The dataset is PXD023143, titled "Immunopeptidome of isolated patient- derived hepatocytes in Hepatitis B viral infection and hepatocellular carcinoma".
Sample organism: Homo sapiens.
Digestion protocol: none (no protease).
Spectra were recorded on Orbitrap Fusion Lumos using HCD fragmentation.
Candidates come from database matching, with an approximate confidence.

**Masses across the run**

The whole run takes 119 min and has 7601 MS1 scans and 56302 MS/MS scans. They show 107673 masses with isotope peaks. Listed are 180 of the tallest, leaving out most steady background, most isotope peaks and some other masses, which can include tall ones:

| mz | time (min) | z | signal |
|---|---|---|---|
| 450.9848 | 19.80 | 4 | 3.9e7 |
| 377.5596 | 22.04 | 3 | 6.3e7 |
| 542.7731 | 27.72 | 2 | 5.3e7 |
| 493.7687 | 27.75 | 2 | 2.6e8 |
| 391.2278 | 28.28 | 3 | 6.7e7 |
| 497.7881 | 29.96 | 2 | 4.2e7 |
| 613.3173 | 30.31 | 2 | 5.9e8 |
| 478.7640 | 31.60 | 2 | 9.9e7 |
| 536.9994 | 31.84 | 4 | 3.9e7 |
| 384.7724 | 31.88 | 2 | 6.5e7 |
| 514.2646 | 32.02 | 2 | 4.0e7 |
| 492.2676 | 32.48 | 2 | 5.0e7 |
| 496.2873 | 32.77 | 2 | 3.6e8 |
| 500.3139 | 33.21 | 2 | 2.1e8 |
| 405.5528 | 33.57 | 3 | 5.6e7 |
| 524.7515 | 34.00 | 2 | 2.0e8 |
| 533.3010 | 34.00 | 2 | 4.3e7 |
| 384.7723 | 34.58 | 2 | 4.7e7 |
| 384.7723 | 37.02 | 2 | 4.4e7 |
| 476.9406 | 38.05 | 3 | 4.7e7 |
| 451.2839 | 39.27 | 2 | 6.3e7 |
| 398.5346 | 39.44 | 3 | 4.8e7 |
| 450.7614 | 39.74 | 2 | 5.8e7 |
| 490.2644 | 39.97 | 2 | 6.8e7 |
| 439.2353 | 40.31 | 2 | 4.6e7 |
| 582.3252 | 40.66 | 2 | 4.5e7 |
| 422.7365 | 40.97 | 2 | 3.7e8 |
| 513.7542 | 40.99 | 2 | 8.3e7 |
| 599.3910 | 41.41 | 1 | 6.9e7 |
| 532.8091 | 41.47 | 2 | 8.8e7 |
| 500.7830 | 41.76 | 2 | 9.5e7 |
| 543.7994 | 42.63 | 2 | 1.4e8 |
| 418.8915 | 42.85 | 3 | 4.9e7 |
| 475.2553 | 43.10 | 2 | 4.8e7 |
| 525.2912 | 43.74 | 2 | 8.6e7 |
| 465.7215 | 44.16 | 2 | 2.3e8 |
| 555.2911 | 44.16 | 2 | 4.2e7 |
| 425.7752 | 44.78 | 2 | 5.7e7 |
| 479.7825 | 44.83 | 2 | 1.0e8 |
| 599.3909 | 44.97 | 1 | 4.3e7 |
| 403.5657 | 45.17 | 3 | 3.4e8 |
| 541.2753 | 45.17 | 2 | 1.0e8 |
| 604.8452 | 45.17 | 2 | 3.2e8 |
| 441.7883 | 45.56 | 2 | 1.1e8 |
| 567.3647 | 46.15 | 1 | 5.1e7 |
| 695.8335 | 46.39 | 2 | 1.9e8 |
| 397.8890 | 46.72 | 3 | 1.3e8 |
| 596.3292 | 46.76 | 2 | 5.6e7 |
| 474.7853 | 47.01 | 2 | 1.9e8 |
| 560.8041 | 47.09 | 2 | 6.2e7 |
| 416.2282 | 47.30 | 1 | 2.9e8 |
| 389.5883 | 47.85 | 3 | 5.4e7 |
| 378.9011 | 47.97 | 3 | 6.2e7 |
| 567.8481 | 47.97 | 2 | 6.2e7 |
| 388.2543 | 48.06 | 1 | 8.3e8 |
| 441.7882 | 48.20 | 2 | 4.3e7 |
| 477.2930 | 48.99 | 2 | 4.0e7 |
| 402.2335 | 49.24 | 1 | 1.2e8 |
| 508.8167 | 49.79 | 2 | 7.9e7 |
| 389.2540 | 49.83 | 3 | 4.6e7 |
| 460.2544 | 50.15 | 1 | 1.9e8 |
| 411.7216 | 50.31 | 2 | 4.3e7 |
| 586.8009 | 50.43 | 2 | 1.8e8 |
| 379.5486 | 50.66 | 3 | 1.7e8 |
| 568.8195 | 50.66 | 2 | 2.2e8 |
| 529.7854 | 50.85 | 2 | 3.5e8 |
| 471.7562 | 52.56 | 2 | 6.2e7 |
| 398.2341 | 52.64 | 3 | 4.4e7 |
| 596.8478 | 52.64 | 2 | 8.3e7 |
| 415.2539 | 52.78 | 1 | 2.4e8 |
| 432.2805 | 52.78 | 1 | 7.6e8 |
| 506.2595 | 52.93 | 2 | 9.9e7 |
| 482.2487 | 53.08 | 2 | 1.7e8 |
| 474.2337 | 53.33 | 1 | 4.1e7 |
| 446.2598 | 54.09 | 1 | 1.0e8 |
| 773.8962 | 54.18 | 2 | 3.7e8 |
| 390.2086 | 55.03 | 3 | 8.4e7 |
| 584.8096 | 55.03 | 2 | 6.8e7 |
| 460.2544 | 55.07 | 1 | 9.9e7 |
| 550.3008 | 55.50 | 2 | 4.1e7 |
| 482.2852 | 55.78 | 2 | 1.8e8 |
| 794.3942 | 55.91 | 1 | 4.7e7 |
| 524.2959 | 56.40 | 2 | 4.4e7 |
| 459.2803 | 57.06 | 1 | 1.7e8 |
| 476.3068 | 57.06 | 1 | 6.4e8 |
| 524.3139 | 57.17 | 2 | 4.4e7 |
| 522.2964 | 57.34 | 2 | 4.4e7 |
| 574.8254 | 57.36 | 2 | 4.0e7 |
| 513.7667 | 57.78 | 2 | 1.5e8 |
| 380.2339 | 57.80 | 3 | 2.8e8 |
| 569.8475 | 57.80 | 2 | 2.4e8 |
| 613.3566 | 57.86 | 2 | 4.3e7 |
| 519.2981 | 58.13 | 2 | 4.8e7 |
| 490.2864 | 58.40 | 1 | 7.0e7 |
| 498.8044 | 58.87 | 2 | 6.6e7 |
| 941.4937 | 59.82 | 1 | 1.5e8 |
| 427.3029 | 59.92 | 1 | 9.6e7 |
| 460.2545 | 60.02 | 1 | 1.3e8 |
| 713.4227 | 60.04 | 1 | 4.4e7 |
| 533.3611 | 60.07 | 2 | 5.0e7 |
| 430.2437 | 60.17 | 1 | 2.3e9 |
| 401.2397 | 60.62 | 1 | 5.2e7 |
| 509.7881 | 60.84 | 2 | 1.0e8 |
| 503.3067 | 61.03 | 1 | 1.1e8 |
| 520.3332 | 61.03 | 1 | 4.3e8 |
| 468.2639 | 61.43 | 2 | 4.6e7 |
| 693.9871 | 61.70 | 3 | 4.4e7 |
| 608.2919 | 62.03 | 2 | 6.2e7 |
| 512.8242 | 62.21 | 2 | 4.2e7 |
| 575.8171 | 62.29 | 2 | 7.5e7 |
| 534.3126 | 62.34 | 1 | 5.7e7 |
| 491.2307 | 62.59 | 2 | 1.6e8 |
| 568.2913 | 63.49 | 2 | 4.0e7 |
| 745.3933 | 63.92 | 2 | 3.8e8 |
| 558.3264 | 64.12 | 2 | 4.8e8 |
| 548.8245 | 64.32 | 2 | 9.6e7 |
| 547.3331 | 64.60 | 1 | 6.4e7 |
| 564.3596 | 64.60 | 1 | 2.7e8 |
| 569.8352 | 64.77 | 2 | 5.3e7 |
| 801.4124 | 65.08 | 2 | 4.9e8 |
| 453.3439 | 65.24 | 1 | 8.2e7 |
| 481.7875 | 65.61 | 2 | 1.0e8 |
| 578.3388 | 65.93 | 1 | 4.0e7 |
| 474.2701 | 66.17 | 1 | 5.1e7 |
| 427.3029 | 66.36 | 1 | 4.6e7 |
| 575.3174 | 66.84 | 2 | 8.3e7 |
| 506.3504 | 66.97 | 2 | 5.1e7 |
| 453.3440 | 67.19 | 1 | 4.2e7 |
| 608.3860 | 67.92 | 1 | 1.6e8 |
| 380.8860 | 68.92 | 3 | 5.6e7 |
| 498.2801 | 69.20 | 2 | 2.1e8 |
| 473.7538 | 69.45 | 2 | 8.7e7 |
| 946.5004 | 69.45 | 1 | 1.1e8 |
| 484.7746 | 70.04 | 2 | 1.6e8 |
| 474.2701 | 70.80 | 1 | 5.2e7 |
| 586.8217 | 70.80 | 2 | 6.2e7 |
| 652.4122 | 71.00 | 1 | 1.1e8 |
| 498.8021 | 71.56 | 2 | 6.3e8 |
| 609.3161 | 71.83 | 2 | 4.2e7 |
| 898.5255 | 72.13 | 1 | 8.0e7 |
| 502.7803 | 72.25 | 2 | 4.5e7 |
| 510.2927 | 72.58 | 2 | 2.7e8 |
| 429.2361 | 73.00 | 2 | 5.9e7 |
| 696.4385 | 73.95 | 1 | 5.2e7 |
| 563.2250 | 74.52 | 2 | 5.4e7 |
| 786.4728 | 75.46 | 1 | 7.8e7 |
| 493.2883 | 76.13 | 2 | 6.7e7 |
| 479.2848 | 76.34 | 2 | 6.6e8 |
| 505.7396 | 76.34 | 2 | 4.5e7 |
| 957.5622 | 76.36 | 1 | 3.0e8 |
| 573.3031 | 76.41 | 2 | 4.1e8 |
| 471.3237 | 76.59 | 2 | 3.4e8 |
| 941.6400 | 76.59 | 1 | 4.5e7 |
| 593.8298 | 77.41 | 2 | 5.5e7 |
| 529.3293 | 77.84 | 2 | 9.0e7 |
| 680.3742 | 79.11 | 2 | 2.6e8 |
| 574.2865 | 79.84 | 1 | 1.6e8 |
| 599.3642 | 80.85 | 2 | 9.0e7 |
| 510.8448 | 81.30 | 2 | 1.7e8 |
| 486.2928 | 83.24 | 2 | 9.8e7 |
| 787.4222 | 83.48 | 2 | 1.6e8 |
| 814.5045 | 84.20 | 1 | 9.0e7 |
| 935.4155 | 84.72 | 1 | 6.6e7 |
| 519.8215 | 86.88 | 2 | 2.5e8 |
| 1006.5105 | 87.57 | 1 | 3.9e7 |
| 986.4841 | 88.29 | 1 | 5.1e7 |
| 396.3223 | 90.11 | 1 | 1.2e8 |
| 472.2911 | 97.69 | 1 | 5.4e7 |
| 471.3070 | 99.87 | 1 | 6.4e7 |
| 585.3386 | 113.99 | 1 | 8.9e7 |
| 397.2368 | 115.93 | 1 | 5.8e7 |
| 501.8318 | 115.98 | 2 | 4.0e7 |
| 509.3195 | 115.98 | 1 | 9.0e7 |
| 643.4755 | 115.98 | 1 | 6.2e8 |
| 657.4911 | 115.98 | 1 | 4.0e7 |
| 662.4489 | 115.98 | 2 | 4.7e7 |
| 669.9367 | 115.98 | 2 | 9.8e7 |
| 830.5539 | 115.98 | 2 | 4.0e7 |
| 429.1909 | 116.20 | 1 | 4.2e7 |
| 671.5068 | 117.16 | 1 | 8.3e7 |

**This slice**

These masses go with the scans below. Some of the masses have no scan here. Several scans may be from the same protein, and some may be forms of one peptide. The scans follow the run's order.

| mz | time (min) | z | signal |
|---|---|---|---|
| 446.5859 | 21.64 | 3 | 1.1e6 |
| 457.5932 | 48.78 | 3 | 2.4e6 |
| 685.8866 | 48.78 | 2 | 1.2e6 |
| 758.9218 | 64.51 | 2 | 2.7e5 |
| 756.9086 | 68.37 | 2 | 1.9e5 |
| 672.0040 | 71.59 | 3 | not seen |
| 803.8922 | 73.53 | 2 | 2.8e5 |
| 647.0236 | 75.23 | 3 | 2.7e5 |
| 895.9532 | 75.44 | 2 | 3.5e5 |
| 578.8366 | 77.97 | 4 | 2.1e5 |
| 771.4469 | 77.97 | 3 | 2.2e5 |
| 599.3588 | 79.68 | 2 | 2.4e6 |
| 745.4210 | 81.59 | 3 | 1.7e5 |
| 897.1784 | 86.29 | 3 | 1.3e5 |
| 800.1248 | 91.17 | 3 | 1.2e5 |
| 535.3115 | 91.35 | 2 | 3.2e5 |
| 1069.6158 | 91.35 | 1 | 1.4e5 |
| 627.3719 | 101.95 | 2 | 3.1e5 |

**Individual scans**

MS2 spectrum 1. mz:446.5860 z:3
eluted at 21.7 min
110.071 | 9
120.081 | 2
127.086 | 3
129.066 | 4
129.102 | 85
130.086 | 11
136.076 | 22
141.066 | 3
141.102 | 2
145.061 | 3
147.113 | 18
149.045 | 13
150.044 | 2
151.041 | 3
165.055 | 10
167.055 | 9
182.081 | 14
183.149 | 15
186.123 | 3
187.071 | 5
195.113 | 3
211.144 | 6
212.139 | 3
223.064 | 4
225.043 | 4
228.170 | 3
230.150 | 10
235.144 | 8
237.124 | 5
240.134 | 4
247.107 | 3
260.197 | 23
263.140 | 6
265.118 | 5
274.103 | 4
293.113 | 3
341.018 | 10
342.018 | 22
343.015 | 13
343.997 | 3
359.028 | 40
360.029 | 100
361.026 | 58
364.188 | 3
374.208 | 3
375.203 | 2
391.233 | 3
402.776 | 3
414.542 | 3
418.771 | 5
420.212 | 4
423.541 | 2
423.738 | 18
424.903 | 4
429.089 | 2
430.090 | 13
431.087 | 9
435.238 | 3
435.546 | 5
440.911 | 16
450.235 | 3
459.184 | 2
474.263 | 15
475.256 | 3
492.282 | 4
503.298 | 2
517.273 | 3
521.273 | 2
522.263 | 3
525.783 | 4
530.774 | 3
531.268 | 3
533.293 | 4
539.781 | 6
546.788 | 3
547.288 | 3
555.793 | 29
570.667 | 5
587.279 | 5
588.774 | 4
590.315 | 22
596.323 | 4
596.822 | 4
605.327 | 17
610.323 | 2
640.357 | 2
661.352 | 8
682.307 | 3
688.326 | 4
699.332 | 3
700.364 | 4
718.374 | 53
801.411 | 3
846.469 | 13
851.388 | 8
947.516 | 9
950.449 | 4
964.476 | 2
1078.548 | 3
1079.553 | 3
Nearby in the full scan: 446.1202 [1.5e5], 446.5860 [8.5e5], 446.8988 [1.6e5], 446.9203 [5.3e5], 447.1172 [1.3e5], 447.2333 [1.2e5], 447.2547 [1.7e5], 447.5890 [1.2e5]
Rank 1: KVYTKGAGSGELK
Probability correct: 0.99
Marked peaks:
  129.102 y1-H2O
  718.374 y8
  555.793 y11++
  260.197 y2
  590.315 y6
  136.076 imm. Y
  423.738 y9++
  147.113 y1
  605.327 y12++
  440.911 precursor-NH3+++
  474.263 y10++
  846.469 y9
  130.086 y1-NH3
  947.516 y10
  661.352 y7
  211.144 b2-NH3
  539.781 b11++
  274.103 internal SGE
  533.293 y5
  700.364 y8-H2O
  596.822 b12++ 13C
  492.282 b4
  596.323 b12++
  530.774 b11-H2O++
  547.288 y11-H2O++ 13C
  546.788 y11-H2O++
  475.256 b10++
  1079.553 b11 13C
  228.170 b2
  531.268 b11-NH3++
  450.235 internal YTKG
  374.208 b3-NH3
  391.233 b3
  364.188 internal VYT
  1078.548 b11

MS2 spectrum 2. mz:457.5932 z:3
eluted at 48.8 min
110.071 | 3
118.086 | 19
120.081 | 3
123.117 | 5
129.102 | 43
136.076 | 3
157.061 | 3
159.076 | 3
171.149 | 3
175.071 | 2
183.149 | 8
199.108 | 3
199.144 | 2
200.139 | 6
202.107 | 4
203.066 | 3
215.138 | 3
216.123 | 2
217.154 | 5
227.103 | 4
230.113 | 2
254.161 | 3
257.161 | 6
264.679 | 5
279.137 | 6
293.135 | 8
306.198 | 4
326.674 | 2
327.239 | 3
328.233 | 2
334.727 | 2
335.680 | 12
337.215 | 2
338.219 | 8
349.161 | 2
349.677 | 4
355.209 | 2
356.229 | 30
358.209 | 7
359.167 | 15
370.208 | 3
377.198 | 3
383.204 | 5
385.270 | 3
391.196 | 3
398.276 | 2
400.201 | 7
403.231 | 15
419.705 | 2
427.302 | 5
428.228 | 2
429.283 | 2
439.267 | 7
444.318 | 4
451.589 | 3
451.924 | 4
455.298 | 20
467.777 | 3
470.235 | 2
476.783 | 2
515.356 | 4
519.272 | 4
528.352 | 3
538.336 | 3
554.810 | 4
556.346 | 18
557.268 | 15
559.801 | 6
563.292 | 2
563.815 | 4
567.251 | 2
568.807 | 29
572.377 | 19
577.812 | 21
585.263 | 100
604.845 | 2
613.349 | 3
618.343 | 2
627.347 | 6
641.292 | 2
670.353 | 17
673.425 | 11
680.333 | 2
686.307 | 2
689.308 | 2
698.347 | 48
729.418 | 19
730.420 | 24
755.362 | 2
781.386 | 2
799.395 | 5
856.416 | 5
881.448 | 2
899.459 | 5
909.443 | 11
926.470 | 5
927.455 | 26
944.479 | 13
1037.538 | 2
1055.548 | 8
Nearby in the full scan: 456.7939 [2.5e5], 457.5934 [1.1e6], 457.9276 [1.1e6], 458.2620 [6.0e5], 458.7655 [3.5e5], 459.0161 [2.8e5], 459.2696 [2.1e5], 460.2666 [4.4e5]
Rank 1: SDRPELTGAKVVV
Probability correct: 0.99
Marked peaks:
  585.263 b5
  698.347 b6
  356.229 internal GAKV
  568.807 b11-H2O++
  927.455 b9
  577.812 b11++
  572.377 y6
  118.086 y1
  670.353 a6
  359.167 b3
  557.268 a5
  673.425 y7
  909.443 b9-H2O
  293.135 b5++
  1055.548 b10
  358.209 internal TGAK
  400.201 b7++
  257.161 internal GAK
  200.139 internal AK
  627.347 b12++
  899.459 a9
  217.154 y2
  383.204 internal RPE
  856.416 b8
  799.395 b7
  444.318 y4
  515.356 y5
  451.924 precursor-H2O+++ 13C
  519.272 b10-H2O++
  227.103 internal PE
  349.677 b6++
  327.239 internal KVV
  203.066 b2
  451.589 precursor-H2O+++
  159.076 internal TG
  254.161 internal RP
  199.108 internal PE-CO
  215.138 internal LT
  391.196 b7-H2O++
  1037.538 b10-H2O
  398.276 internal AKVV
  618.343 b12-H2O++
  199.144 y2-H2O
  337.215 y7++
  781.386 b7-H2O
  567.251 b5-H2O
  680.333 b6-H2O
  175.071 a2
  419.705 b8-H2O++
  230.113 internal TGA

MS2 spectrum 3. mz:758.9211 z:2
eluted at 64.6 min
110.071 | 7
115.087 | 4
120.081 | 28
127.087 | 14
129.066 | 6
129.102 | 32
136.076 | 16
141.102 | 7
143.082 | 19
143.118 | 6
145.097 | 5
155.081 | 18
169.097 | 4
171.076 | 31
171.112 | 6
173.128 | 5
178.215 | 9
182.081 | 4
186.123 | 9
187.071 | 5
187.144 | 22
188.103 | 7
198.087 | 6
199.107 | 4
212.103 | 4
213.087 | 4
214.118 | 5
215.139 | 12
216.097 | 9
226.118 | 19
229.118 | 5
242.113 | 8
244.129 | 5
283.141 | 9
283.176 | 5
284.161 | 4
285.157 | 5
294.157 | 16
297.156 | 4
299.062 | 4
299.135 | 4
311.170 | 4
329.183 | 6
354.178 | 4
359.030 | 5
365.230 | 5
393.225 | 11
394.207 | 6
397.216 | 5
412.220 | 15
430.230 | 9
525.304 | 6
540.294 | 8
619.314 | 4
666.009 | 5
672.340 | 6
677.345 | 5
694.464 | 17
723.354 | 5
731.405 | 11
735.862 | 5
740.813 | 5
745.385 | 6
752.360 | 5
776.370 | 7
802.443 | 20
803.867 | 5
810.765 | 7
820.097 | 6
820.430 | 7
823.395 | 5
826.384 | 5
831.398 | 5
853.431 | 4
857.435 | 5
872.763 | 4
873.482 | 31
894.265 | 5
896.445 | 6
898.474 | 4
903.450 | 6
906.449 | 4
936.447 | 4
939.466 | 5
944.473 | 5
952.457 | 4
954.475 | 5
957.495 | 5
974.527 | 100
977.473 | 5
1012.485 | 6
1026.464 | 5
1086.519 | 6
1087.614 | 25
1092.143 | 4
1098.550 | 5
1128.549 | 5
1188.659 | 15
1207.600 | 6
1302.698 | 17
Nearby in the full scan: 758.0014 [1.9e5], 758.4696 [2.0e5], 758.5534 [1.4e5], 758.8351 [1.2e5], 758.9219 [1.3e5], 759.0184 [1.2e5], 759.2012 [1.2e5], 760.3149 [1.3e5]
Rank 1: TLNTITAATRLGGEV
Probability correct: 0.99
Marked peaks:
  974.527 y10
  873.482 y9
  1087.614 y11
  187.144 a2
  802.443 y8
  226.118 internal TAA-H2O
  1302.698 y13
  412.220 b4-H2O
  1188.659 y12
  215.139 b2
  731.405 y7
  430.230 b4
  525.304 b5-H2O
  329.183 b3
  244.129 internal TAA
  229.118 y2-H2O
  957.495 y10-NH3
  311.170 b3-H2O

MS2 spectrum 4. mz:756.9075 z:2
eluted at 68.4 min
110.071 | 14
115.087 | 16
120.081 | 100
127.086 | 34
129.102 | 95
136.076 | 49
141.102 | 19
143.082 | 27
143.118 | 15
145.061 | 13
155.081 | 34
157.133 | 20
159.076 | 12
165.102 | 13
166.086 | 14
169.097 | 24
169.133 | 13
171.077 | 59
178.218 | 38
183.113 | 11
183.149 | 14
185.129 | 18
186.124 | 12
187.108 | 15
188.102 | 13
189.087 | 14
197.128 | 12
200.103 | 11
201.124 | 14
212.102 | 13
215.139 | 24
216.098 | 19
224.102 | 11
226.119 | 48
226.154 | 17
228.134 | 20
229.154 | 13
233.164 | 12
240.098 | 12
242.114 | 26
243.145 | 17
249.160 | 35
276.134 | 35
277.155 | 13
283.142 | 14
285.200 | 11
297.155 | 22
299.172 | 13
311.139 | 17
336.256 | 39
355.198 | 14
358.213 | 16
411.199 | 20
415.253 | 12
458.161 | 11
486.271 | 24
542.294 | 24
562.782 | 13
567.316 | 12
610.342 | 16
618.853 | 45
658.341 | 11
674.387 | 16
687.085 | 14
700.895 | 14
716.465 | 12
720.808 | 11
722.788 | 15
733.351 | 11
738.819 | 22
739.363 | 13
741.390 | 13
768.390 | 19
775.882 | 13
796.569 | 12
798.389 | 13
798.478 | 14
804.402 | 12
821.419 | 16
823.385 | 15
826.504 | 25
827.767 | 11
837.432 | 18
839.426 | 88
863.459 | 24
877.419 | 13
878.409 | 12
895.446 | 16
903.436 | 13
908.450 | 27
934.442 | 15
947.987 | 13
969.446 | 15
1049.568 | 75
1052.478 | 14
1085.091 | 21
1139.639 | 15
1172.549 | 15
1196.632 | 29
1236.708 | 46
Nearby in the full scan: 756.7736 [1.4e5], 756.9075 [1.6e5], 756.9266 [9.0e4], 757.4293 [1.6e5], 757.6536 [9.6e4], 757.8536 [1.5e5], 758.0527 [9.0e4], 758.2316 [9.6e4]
Rank 1: AINKDPEAPIFQVA
Probability correct: 0.99
Marked peaks:
  120.081 imm. F
  839.426 b8
  1049.568 b10
  1196.632 b11
  542.294 b5
  157.133 a2
  768.390 b7
  185.129 b2
  674.387 y6
  821.419 b8-H2O
  299.172 b3

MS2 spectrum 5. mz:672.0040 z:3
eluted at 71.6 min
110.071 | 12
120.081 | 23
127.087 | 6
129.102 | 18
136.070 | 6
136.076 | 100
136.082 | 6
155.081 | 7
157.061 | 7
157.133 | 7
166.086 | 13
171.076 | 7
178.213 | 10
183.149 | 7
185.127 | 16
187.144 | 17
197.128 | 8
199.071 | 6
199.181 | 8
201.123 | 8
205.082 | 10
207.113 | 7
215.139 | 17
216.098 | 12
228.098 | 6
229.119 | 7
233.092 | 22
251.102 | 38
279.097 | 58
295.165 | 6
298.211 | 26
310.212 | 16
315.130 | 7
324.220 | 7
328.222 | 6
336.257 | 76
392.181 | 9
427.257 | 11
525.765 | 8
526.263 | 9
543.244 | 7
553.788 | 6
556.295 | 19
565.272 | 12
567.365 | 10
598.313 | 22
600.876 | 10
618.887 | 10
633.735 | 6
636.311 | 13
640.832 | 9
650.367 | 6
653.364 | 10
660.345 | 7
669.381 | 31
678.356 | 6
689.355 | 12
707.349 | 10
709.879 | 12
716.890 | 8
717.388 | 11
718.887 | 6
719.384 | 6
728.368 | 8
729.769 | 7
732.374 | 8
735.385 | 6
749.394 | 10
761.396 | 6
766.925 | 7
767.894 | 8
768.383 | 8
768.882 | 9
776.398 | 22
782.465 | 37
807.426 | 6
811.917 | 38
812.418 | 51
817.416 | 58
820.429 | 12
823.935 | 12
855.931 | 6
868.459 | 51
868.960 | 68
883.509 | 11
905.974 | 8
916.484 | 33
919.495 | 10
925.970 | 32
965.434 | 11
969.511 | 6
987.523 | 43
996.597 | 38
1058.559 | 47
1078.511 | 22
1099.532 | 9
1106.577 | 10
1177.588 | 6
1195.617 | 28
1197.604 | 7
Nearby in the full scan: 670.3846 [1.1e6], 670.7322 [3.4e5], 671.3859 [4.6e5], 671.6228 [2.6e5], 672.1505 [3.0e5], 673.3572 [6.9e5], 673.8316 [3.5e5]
Rank 1: YDLADQLHAAVGASRAAVDA
Probability correct: 0.99
Marked peaks:
  136.076 imm. Y
  868.960 y18++ 13C
  817.416 y9
  279.097 b2
  812.418 y17++ 13C
  868.459 y18++
  1058.559 y12
  987.523 y11
  251.102 a2
  811.917 y17++
  916.484 y10
  925.970 y19++
  1195.617 y13
  776.398 y16++
  598.313 y13++
  185.127 internal LA
  689.355 y7
  216.098 internal GAS
  709.879 y15-H2O++
  110.071 imm. H
  205.082 y2
  392.181 b3
  201.123 internal DL-CO
  157.133 internal LA-CO
  315.130 internal ADQ
  229.119 internal DL
  719.384 y15++ 13C
  718.887 y15++
  969.511 y11-H2O
  855.931 b17++

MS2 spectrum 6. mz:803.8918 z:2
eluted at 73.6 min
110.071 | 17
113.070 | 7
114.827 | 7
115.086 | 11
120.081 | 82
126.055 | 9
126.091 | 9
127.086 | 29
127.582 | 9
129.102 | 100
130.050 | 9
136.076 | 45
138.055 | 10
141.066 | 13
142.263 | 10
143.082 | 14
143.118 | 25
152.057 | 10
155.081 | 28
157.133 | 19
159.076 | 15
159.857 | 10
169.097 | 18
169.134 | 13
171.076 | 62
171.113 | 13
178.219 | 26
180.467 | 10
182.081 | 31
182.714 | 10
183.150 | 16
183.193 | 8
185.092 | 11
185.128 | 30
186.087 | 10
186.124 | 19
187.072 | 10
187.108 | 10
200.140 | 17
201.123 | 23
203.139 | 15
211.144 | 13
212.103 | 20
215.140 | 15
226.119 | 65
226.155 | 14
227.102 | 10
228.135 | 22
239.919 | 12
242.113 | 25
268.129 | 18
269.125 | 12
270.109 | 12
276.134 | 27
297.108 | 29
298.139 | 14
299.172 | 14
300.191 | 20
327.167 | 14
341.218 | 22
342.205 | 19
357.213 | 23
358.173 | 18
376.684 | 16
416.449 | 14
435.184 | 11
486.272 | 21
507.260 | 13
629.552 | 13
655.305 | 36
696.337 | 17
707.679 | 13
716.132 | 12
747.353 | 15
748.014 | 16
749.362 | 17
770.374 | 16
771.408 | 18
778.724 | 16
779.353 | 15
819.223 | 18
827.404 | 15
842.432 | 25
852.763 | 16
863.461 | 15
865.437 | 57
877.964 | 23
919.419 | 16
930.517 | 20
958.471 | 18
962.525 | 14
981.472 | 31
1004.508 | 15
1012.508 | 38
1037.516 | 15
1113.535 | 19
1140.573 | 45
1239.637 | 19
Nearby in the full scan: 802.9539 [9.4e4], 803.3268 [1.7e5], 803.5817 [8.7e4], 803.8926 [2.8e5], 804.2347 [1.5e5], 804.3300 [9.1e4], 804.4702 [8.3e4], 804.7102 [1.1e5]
Rank 1: NKDPEAPIFQVADY
Probability correct: 0.99
Marked peaks:
  120.081 imm. F
  226.119 b2-NH3
  865.437 b8
  1140.573 b10
  136.076 imm. Y
  1012.508 b9
  655.305 b6
  182.081 y1
  297.108 y2
  486.272 internal PIFQ
  1239.637 b11
  358.173 b3
  376.684 b7++
  298.139 internal PEA
  299.172 internal QVA

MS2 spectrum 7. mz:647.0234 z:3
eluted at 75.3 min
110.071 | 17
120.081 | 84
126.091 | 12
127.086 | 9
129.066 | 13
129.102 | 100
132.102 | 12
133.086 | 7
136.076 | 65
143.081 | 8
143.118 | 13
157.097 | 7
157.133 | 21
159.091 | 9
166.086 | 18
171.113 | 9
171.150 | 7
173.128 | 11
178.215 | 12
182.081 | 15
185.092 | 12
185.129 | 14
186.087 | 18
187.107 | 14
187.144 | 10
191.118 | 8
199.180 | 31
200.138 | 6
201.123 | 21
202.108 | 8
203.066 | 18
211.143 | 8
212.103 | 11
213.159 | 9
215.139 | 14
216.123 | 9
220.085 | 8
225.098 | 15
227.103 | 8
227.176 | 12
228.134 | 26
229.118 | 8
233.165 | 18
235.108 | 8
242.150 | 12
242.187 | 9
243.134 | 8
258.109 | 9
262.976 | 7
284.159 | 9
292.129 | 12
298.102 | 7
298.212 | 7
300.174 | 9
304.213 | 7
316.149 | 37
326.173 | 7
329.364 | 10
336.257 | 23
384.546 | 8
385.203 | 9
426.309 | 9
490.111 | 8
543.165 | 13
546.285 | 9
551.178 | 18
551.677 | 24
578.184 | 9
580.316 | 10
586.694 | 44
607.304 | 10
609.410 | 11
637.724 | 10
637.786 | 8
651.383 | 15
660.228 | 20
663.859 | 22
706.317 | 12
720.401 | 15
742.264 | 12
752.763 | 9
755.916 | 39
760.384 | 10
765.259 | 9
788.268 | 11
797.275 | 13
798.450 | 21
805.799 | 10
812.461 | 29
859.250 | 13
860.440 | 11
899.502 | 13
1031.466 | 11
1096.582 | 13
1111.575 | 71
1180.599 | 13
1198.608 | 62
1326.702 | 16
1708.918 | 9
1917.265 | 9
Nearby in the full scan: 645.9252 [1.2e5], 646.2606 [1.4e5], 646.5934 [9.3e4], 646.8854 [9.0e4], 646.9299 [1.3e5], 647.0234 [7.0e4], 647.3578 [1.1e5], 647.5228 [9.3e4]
Rank 1: SDIIAIKSPDTFVRTIY
Probability correct: 0.99
Marked peaks:
  120.081 imm. F
  1111.575 y9
  136.076 imm. Y
  1198.608 y10
  755.916 y13++
  316.149 b3
  812.461 y14++
  663.859 y11++
  798.450 y6
  203.066 b2
  1326.702 y11
  720.401 y12++
  651.383 y5
  182.081 y1
  1180.599 y10-H2O
  899.502 y7
  426.309 internal IAIK
  298.212 internal IIA

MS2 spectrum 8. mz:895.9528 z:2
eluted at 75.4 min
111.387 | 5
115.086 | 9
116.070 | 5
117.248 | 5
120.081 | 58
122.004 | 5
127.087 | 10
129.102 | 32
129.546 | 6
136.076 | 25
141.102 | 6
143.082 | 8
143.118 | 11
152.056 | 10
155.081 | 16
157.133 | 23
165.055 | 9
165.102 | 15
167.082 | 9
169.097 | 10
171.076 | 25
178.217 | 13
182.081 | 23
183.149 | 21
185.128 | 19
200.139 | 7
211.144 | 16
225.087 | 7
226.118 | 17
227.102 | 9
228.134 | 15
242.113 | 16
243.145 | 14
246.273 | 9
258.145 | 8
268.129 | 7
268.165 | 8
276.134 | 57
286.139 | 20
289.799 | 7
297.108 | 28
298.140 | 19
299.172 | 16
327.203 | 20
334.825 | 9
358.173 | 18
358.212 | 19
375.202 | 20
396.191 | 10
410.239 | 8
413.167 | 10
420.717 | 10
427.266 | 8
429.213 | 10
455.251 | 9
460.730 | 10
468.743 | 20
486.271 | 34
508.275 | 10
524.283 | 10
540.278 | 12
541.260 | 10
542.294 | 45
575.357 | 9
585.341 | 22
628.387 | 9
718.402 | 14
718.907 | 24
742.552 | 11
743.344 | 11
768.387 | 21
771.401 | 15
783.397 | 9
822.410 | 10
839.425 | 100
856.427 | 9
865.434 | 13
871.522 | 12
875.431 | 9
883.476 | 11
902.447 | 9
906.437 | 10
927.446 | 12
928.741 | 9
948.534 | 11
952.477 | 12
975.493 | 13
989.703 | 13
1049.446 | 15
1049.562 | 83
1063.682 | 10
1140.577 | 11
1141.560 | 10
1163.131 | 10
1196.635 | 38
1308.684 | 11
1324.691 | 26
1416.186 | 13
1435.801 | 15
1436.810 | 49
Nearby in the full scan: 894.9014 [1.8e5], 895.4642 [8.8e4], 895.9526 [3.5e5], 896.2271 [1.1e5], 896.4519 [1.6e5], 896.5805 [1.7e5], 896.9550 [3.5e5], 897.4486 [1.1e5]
Relative to scan 6, this peptide measures about 184.12 Da heavier. The peaks in common include scan 6's y1 and y2. Shifted by that mass, divided by the ion's charge: scan 6's b3 to 542.294 (b5 here), b6 to 839.425 (b8 here), b7++ to 468.743 (b9++ here), b8 to 1049.562 (b10 here), b9 to 1196.635 (b11 here).
Rank 1: AINKDPEAPIFQVADY
Probability correct: 0.99
Marked peaks:
  839.425 b8
  1049.562 b10
  120.081 imm. F
  542.294 b5
  1196.635 b11
  486.271 internal PIFQ
  297.108 y2
  1324.691 b12
  136.076 imm. Y
  157.133 a2
  182.081 y1
  585.341 internal PIFQV
  768.387 b7
  468.743 b9++
  375.202 internal FQV
  286.139 internal VAD
  298.140 internal PEA
  185.128 b2
  358.212 internal PIF
  358.173 internal NKD
  299.172 b3
  952.477 y8
  413.167 internal DPEA
  524.283 b5-H2O
  508.275 internal PEAPI
  427.266 b4
  410.239 b4-NH3

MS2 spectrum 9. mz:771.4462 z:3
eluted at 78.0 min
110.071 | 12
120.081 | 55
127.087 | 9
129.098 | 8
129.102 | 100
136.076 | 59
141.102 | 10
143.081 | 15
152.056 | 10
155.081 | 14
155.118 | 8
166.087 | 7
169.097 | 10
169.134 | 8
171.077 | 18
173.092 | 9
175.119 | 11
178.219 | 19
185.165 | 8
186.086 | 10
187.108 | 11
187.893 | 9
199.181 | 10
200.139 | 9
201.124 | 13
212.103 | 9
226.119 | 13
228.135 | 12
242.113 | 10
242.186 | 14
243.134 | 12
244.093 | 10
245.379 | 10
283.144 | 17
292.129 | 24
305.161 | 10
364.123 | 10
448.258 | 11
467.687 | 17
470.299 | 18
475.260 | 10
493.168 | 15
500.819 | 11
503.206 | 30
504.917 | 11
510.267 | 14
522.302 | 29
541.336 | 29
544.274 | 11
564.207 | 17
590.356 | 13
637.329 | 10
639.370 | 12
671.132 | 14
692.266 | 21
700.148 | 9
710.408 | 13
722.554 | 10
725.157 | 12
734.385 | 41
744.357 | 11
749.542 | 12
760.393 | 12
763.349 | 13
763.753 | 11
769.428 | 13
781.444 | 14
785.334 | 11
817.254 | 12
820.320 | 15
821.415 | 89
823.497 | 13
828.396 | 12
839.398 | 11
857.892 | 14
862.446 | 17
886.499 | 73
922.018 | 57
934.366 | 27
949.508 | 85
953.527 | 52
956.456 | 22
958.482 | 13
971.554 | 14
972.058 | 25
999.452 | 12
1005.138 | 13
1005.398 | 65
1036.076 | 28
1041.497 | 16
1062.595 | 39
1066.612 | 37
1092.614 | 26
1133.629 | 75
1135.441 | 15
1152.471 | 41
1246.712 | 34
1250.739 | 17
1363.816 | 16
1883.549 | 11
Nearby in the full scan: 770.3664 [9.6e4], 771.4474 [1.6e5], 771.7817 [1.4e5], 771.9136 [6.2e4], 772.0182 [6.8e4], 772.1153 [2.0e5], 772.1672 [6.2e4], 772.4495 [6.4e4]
Rank 1: KLEVAPISDIIAIKSPDTFVR
Probability correct: 0.99
Marked peaks:
  821.415 y7
  949.508 y8
  1133.629 y10
  886.499 y16++
  922.018 y17++
  120.081 imm. F
  953.527 b9
  734.385 y6
  1062.595 y9
  1066.612 b10
  1246.712 y11
  541.336 b5
  522.302 y4
  1036.076 y19++
  1092.614 y20++
  972.058 y18++ 13C
  470.299 b4
  1250.739 b12
  1363.816 b13
  242.186 b2
  971.554 y18++
  781.444 y14++
  590.356 b11++
  201.124 internal IS
  639.370 internal PISDII
  243.134 internal LE
  175.119 y1
  169.097 internal AP
  475.260 y8++
  637.329 y5
  141.102 internal AP-CO

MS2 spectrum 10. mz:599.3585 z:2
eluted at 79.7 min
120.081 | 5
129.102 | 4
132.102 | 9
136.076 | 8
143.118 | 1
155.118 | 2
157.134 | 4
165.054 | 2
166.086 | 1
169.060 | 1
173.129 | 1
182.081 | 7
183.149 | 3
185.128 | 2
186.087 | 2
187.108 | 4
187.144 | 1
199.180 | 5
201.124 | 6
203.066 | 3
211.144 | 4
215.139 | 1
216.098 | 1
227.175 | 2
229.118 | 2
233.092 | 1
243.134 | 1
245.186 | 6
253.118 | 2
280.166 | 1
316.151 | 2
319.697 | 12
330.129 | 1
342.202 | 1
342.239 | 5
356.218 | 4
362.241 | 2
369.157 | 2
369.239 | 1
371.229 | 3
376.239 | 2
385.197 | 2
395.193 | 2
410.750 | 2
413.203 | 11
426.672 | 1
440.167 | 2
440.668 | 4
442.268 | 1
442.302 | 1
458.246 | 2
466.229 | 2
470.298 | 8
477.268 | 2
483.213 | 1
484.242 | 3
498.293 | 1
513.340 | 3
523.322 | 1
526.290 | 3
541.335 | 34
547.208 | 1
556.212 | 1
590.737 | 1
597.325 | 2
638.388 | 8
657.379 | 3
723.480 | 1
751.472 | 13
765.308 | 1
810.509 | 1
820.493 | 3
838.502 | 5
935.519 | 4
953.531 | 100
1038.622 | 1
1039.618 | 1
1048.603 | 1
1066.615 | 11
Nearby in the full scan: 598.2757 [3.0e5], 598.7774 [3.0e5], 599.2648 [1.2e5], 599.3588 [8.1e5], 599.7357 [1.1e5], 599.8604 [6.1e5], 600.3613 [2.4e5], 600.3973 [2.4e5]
Compared with scan 9, the neutral mass is about 1114.61 Da lighter. The peaks in common include scan 9's b4, b5, b9 and b10. Moved by the same mass: that scan's y11 to 132.102 (y1 here).
Rank 1: KLEVAPISDII
Probability correct: 0.99
Marked peaks:
  953.531 b9
  541.335 b5
  751.472 b7
  319.697 b6++
  1066.615 b10
  413.203 internal PISD
  132.102 y1
  470.298 b4
  638.388 b6
  245.186 y2
  201.124 internal IS
  838.502 b8
  935.519 b9-H2O
  211.144 internal PI
  203.066 internal SD
  513.340 a5
  183.149 internal PI-CO
  526.290 internal PISDI
  820.493 b8-H2O
  657.379 y6
  371.229 b3
  227.175 y2-H2O
  229.118 internal EV
  410.750 b8-H2O++
  316.151 internal ISD
  477.268 b9++
  376.239 b7++
  1048.603 b10-H2O
  243.134 internal LE
  1039.618 a10 13C
  442.302 a4
  723.480 a7
  215.139 internal LE-CO
  1038.622 a10
  173.129 internal IS-CO
  523.322 b5-H2O
  810.509 a8
  342.202 y3-H2O

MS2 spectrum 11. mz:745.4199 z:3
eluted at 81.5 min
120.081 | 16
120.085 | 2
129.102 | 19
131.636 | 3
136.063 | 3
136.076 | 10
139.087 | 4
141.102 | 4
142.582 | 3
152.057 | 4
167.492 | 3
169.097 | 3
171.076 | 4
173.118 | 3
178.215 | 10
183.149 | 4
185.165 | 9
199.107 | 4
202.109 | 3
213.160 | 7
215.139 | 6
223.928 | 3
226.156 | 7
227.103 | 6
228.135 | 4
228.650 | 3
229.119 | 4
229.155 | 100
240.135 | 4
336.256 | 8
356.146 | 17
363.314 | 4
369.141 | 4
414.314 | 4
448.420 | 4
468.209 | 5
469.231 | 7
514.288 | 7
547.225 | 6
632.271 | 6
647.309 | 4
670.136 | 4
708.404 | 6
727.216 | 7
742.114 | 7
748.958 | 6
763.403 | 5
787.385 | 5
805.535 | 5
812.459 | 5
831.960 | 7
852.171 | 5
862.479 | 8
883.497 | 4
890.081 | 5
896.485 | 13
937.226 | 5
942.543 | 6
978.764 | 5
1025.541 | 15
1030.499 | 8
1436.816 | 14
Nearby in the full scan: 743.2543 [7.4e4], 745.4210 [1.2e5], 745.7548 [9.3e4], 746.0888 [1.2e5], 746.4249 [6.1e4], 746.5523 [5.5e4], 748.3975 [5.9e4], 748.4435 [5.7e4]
Rank 1: VLVAQHDVYKGLLPEELTPL
Probability correct: 0.90
Marked peaks:
  229.155 y2
  356.146 internal PEE
  1025.541 b9
  1436.816 b13
  896.485 b16++
  136.076 imm. Y
  185.165 a2
  862.479 b8
  213.160 b2
  831.960 b15++
  469.231 internal LPEE
  763.403 b7

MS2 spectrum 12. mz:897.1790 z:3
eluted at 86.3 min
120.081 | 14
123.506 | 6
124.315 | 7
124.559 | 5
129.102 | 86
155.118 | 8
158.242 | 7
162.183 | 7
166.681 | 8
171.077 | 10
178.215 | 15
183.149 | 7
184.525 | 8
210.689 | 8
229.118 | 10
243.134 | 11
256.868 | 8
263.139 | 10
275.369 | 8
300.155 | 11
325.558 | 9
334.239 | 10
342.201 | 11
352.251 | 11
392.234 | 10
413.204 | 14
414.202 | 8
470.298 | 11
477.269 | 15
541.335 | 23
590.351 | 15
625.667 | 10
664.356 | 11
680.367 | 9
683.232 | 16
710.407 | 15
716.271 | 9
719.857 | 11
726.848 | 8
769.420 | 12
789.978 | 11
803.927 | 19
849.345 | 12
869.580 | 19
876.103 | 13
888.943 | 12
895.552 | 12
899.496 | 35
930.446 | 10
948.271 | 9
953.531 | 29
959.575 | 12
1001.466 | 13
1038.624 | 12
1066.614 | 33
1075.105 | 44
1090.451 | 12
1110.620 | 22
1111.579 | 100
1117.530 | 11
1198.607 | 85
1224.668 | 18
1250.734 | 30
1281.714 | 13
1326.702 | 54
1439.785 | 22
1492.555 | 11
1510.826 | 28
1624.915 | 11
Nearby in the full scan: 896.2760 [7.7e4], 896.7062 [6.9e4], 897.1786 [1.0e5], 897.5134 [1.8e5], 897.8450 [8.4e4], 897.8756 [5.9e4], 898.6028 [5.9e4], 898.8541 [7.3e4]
Compared with scan 9, this peptide measures about 377.20 Da heavier. Recurring here: scan 9's b4, b5, b9, b10, b11++ and b12. Shifted by that mass: scan 9's y4 to 899.496 (y7 here), y6 to 1111.579 (y9 here), y7 to 1198.607 (y10 here), y8 to 1326.702 (y11 here), y9 to 1439.785 (y12 here).
Rank 1: KLEVAPISDIIAIKSPDTFVRTIY
Probability correct: 0.90
Marked peaks:
  1111.579 y9
  1198.607 y10
  1326.702 y11
  1075.105 y19++
  899.496 y7
  1066.614 b10
  1250.734 b12
  953.531 b9
  1510.826 y13
  541.335 b5
  1110.620 y20++
  1439.785 y12
  1224.668 y22++
  590.351 b11++
  477.269 b9++
  120.081 imm. F
  413.204 internal PISD
  1038.624 a10
  243.134 internal LE
  342.201 internal LEV
  789.978 b15++
  470.298 b4
  300.155 internal EVA
  229.118 internal EV

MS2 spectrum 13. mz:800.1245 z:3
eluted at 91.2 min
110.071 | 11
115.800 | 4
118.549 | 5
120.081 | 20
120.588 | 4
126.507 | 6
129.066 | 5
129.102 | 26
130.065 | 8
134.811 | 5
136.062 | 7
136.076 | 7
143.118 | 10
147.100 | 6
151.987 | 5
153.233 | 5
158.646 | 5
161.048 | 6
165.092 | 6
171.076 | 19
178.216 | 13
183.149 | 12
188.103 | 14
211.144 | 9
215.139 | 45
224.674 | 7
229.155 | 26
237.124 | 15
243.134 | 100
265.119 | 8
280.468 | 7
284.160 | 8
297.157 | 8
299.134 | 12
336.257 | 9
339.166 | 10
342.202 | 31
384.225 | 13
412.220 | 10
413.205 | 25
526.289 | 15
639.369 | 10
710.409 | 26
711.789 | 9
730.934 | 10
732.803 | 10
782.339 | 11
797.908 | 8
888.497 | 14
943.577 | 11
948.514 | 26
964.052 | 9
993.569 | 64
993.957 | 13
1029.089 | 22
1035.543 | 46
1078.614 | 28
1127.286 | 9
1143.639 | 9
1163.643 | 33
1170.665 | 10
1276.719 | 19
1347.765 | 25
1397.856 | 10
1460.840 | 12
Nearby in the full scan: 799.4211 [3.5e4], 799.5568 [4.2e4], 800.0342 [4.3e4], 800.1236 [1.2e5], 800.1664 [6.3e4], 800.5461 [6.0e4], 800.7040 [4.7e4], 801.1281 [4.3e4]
Rank 1: LEVAPISDIIAIKSPDTFVRTI
Probability correct: 0.99
Marked peaks:
  243.134 b2
  993.569 y18++
  1035.543 y9
  215.139 a2
  1163.643 y10
  342.202 b3
  1078.614 y20++
  710.409 b7
  948.514 y8
  1347.765 y12
  413.205 internal PISD
  1029.089 y19++
  120.081 imm. F
  1276.719 y11
  526.289 internal PISDI
  888.497 y16++
  183.149 internal PI-CO
  1460.840 y13
  639.369 internal PISDII
  730.934 y13++
  211.144 internal PI

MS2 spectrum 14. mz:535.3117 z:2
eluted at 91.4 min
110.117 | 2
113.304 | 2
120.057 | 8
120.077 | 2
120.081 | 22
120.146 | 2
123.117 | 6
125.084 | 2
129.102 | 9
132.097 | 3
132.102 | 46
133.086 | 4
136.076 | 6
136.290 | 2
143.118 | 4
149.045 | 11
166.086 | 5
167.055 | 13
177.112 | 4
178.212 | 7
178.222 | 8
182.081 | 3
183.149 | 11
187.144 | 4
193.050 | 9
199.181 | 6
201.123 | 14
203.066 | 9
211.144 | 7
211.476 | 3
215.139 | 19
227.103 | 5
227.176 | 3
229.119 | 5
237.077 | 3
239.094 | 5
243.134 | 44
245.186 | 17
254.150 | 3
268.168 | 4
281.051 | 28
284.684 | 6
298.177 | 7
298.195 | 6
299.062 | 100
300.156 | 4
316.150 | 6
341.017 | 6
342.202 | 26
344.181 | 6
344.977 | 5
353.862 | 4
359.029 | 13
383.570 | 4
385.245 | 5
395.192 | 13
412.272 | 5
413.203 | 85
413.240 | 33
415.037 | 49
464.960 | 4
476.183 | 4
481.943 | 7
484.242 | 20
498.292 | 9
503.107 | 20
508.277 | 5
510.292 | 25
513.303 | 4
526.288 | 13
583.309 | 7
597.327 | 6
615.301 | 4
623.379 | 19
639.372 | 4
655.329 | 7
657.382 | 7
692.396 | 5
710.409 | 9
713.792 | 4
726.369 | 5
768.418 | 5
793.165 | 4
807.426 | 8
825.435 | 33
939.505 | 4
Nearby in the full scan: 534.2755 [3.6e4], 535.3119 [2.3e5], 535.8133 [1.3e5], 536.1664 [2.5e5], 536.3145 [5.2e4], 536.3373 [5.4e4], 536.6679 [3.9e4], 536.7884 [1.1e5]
Compared with scan 10, this peptide measures about 128.09 Da lighter. Shared peaks include scan 10's y1, y2 and y6. Moved by the same mass: that scan's b3 to 243.134 (b2 here), b4 to 342.202 (b3 here), b5 to 413.240 (b4 here), b6 to 510.292 (b5 here), b7 to 623.379 (b6 here).
Rank 1: LEVAPISDII
Probability correct: 0.99
Marked peaks:
  413.203 internal PISD
  132.102 y1
  243.134 b2
  825.435 b8
  413.240 b4
  342.202 b3
  510.292 b5
  215.139 a2
  623.379 b6
  245.186 y2
  526.288 internal PISDI
  710.409 b7
  807.426 b8-H2O
  657.382 y6
  298.177 internal PIS
  316.150 internal ISD
  692.396 b7-H2O
  385.245 a4
  639.372 y6-H2O
  300.156 internal EVA
  268.168 internal VAP
  227.176 y2-H2O

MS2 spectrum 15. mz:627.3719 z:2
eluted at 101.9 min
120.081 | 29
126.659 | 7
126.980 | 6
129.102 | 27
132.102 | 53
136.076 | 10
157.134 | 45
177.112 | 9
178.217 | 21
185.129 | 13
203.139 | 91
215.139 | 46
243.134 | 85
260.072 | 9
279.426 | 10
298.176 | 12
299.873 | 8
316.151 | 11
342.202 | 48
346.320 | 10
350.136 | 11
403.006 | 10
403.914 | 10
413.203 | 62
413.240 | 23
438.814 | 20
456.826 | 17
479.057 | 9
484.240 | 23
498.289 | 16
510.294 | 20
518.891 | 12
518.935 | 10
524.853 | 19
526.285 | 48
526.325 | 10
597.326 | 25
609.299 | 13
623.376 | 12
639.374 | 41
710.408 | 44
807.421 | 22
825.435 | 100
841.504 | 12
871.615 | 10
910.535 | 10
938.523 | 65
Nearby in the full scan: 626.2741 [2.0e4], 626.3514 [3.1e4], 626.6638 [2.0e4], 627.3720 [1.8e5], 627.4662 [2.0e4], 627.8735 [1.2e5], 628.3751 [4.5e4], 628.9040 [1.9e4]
Compared with scan 14, this peptide measures about 184.12 Da heavier. The peaks in common include that scan's b2, b3, b4, b5, b6, b7, b8 and y1. Shifted by that mass: scan 14's y6 to 841.504 (y8 here).
Rank 1: LEVAPISDIIAI
Probability correct: 0.99
Marked peaks:
  825.435 b8
  203.139 y2
  243.134 b2
  938.523 b9
  413.203 internal PISD
  132.102 y1
  526.285 internal PISDI
  342.202 b3
  215.139 a2
  710.408 b7
  639.374 internal PISDII
  413.240 b4
  807.421 b8-H2O
  510.294 b5
  185.129 y2-H2O
  841.504 y8
  298.176 internal PIS
  623.376 b6
  316.151 internal ISD
  526.325 y5-H2O

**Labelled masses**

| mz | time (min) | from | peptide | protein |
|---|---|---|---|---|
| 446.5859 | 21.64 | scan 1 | KVYTKGAGSGELK | FLNA |
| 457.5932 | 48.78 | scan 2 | SDRPELTGAKVVV | ETFA |
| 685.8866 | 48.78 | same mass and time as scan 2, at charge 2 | SDRPELTGAKVVV | ETFA |
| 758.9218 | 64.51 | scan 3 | TLNTITAATRLGGEV | ETFA |
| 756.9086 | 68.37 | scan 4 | AINKDPEAPIFQVA | ETFA |
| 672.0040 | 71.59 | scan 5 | YDLADQLHAAVGASRAAVDA | ETFA |
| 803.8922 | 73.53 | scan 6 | NKDPEAPIFQVADY | ETFA |
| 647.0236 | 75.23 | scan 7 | SDIIAIKSPDTFVRTIY | ETFA |
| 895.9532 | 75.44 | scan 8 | AINKDPEAPIFQVADY | ETFA |
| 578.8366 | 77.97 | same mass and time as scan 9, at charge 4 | KLEVAPISDIIAIKSPDTFVR | ETFA |
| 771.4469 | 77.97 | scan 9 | KLEVAPISDIIAIKSPDTFVR | ETFA |
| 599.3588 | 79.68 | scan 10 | KLEVAPISDII | ETFA |
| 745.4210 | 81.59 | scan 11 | VLVAQHDVYKGLLPEELTPL | ETFA |
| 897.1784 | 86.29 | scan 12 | KLEVAPISDIIAIKSPDTFVRTIY | ETFA |
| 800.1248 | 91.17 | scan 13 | LEVAPISDIIAIKSPDTFVRTI | ETFA |
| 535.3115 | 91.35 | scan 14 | LEVAPISDII | ETFA |
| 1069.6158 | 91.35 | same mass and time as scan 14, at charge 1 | LEVAPISDII | ETFA |
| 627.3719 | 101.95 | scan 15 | LEVAPISDIIAI | ETFA |

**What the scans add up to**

- Scans 2, 3, 4, 5, 6, 7, 8, 9, 10, 11, 12, 13, 14 and 15: 14 peptides of Electron transfer flavoprotein subunit alpha, mitochondrial (ETFA, P13804). These scans cover residues 37-51, 76-95, 126-149, 207-219, 235-254 and 298-313 of its 333 residues.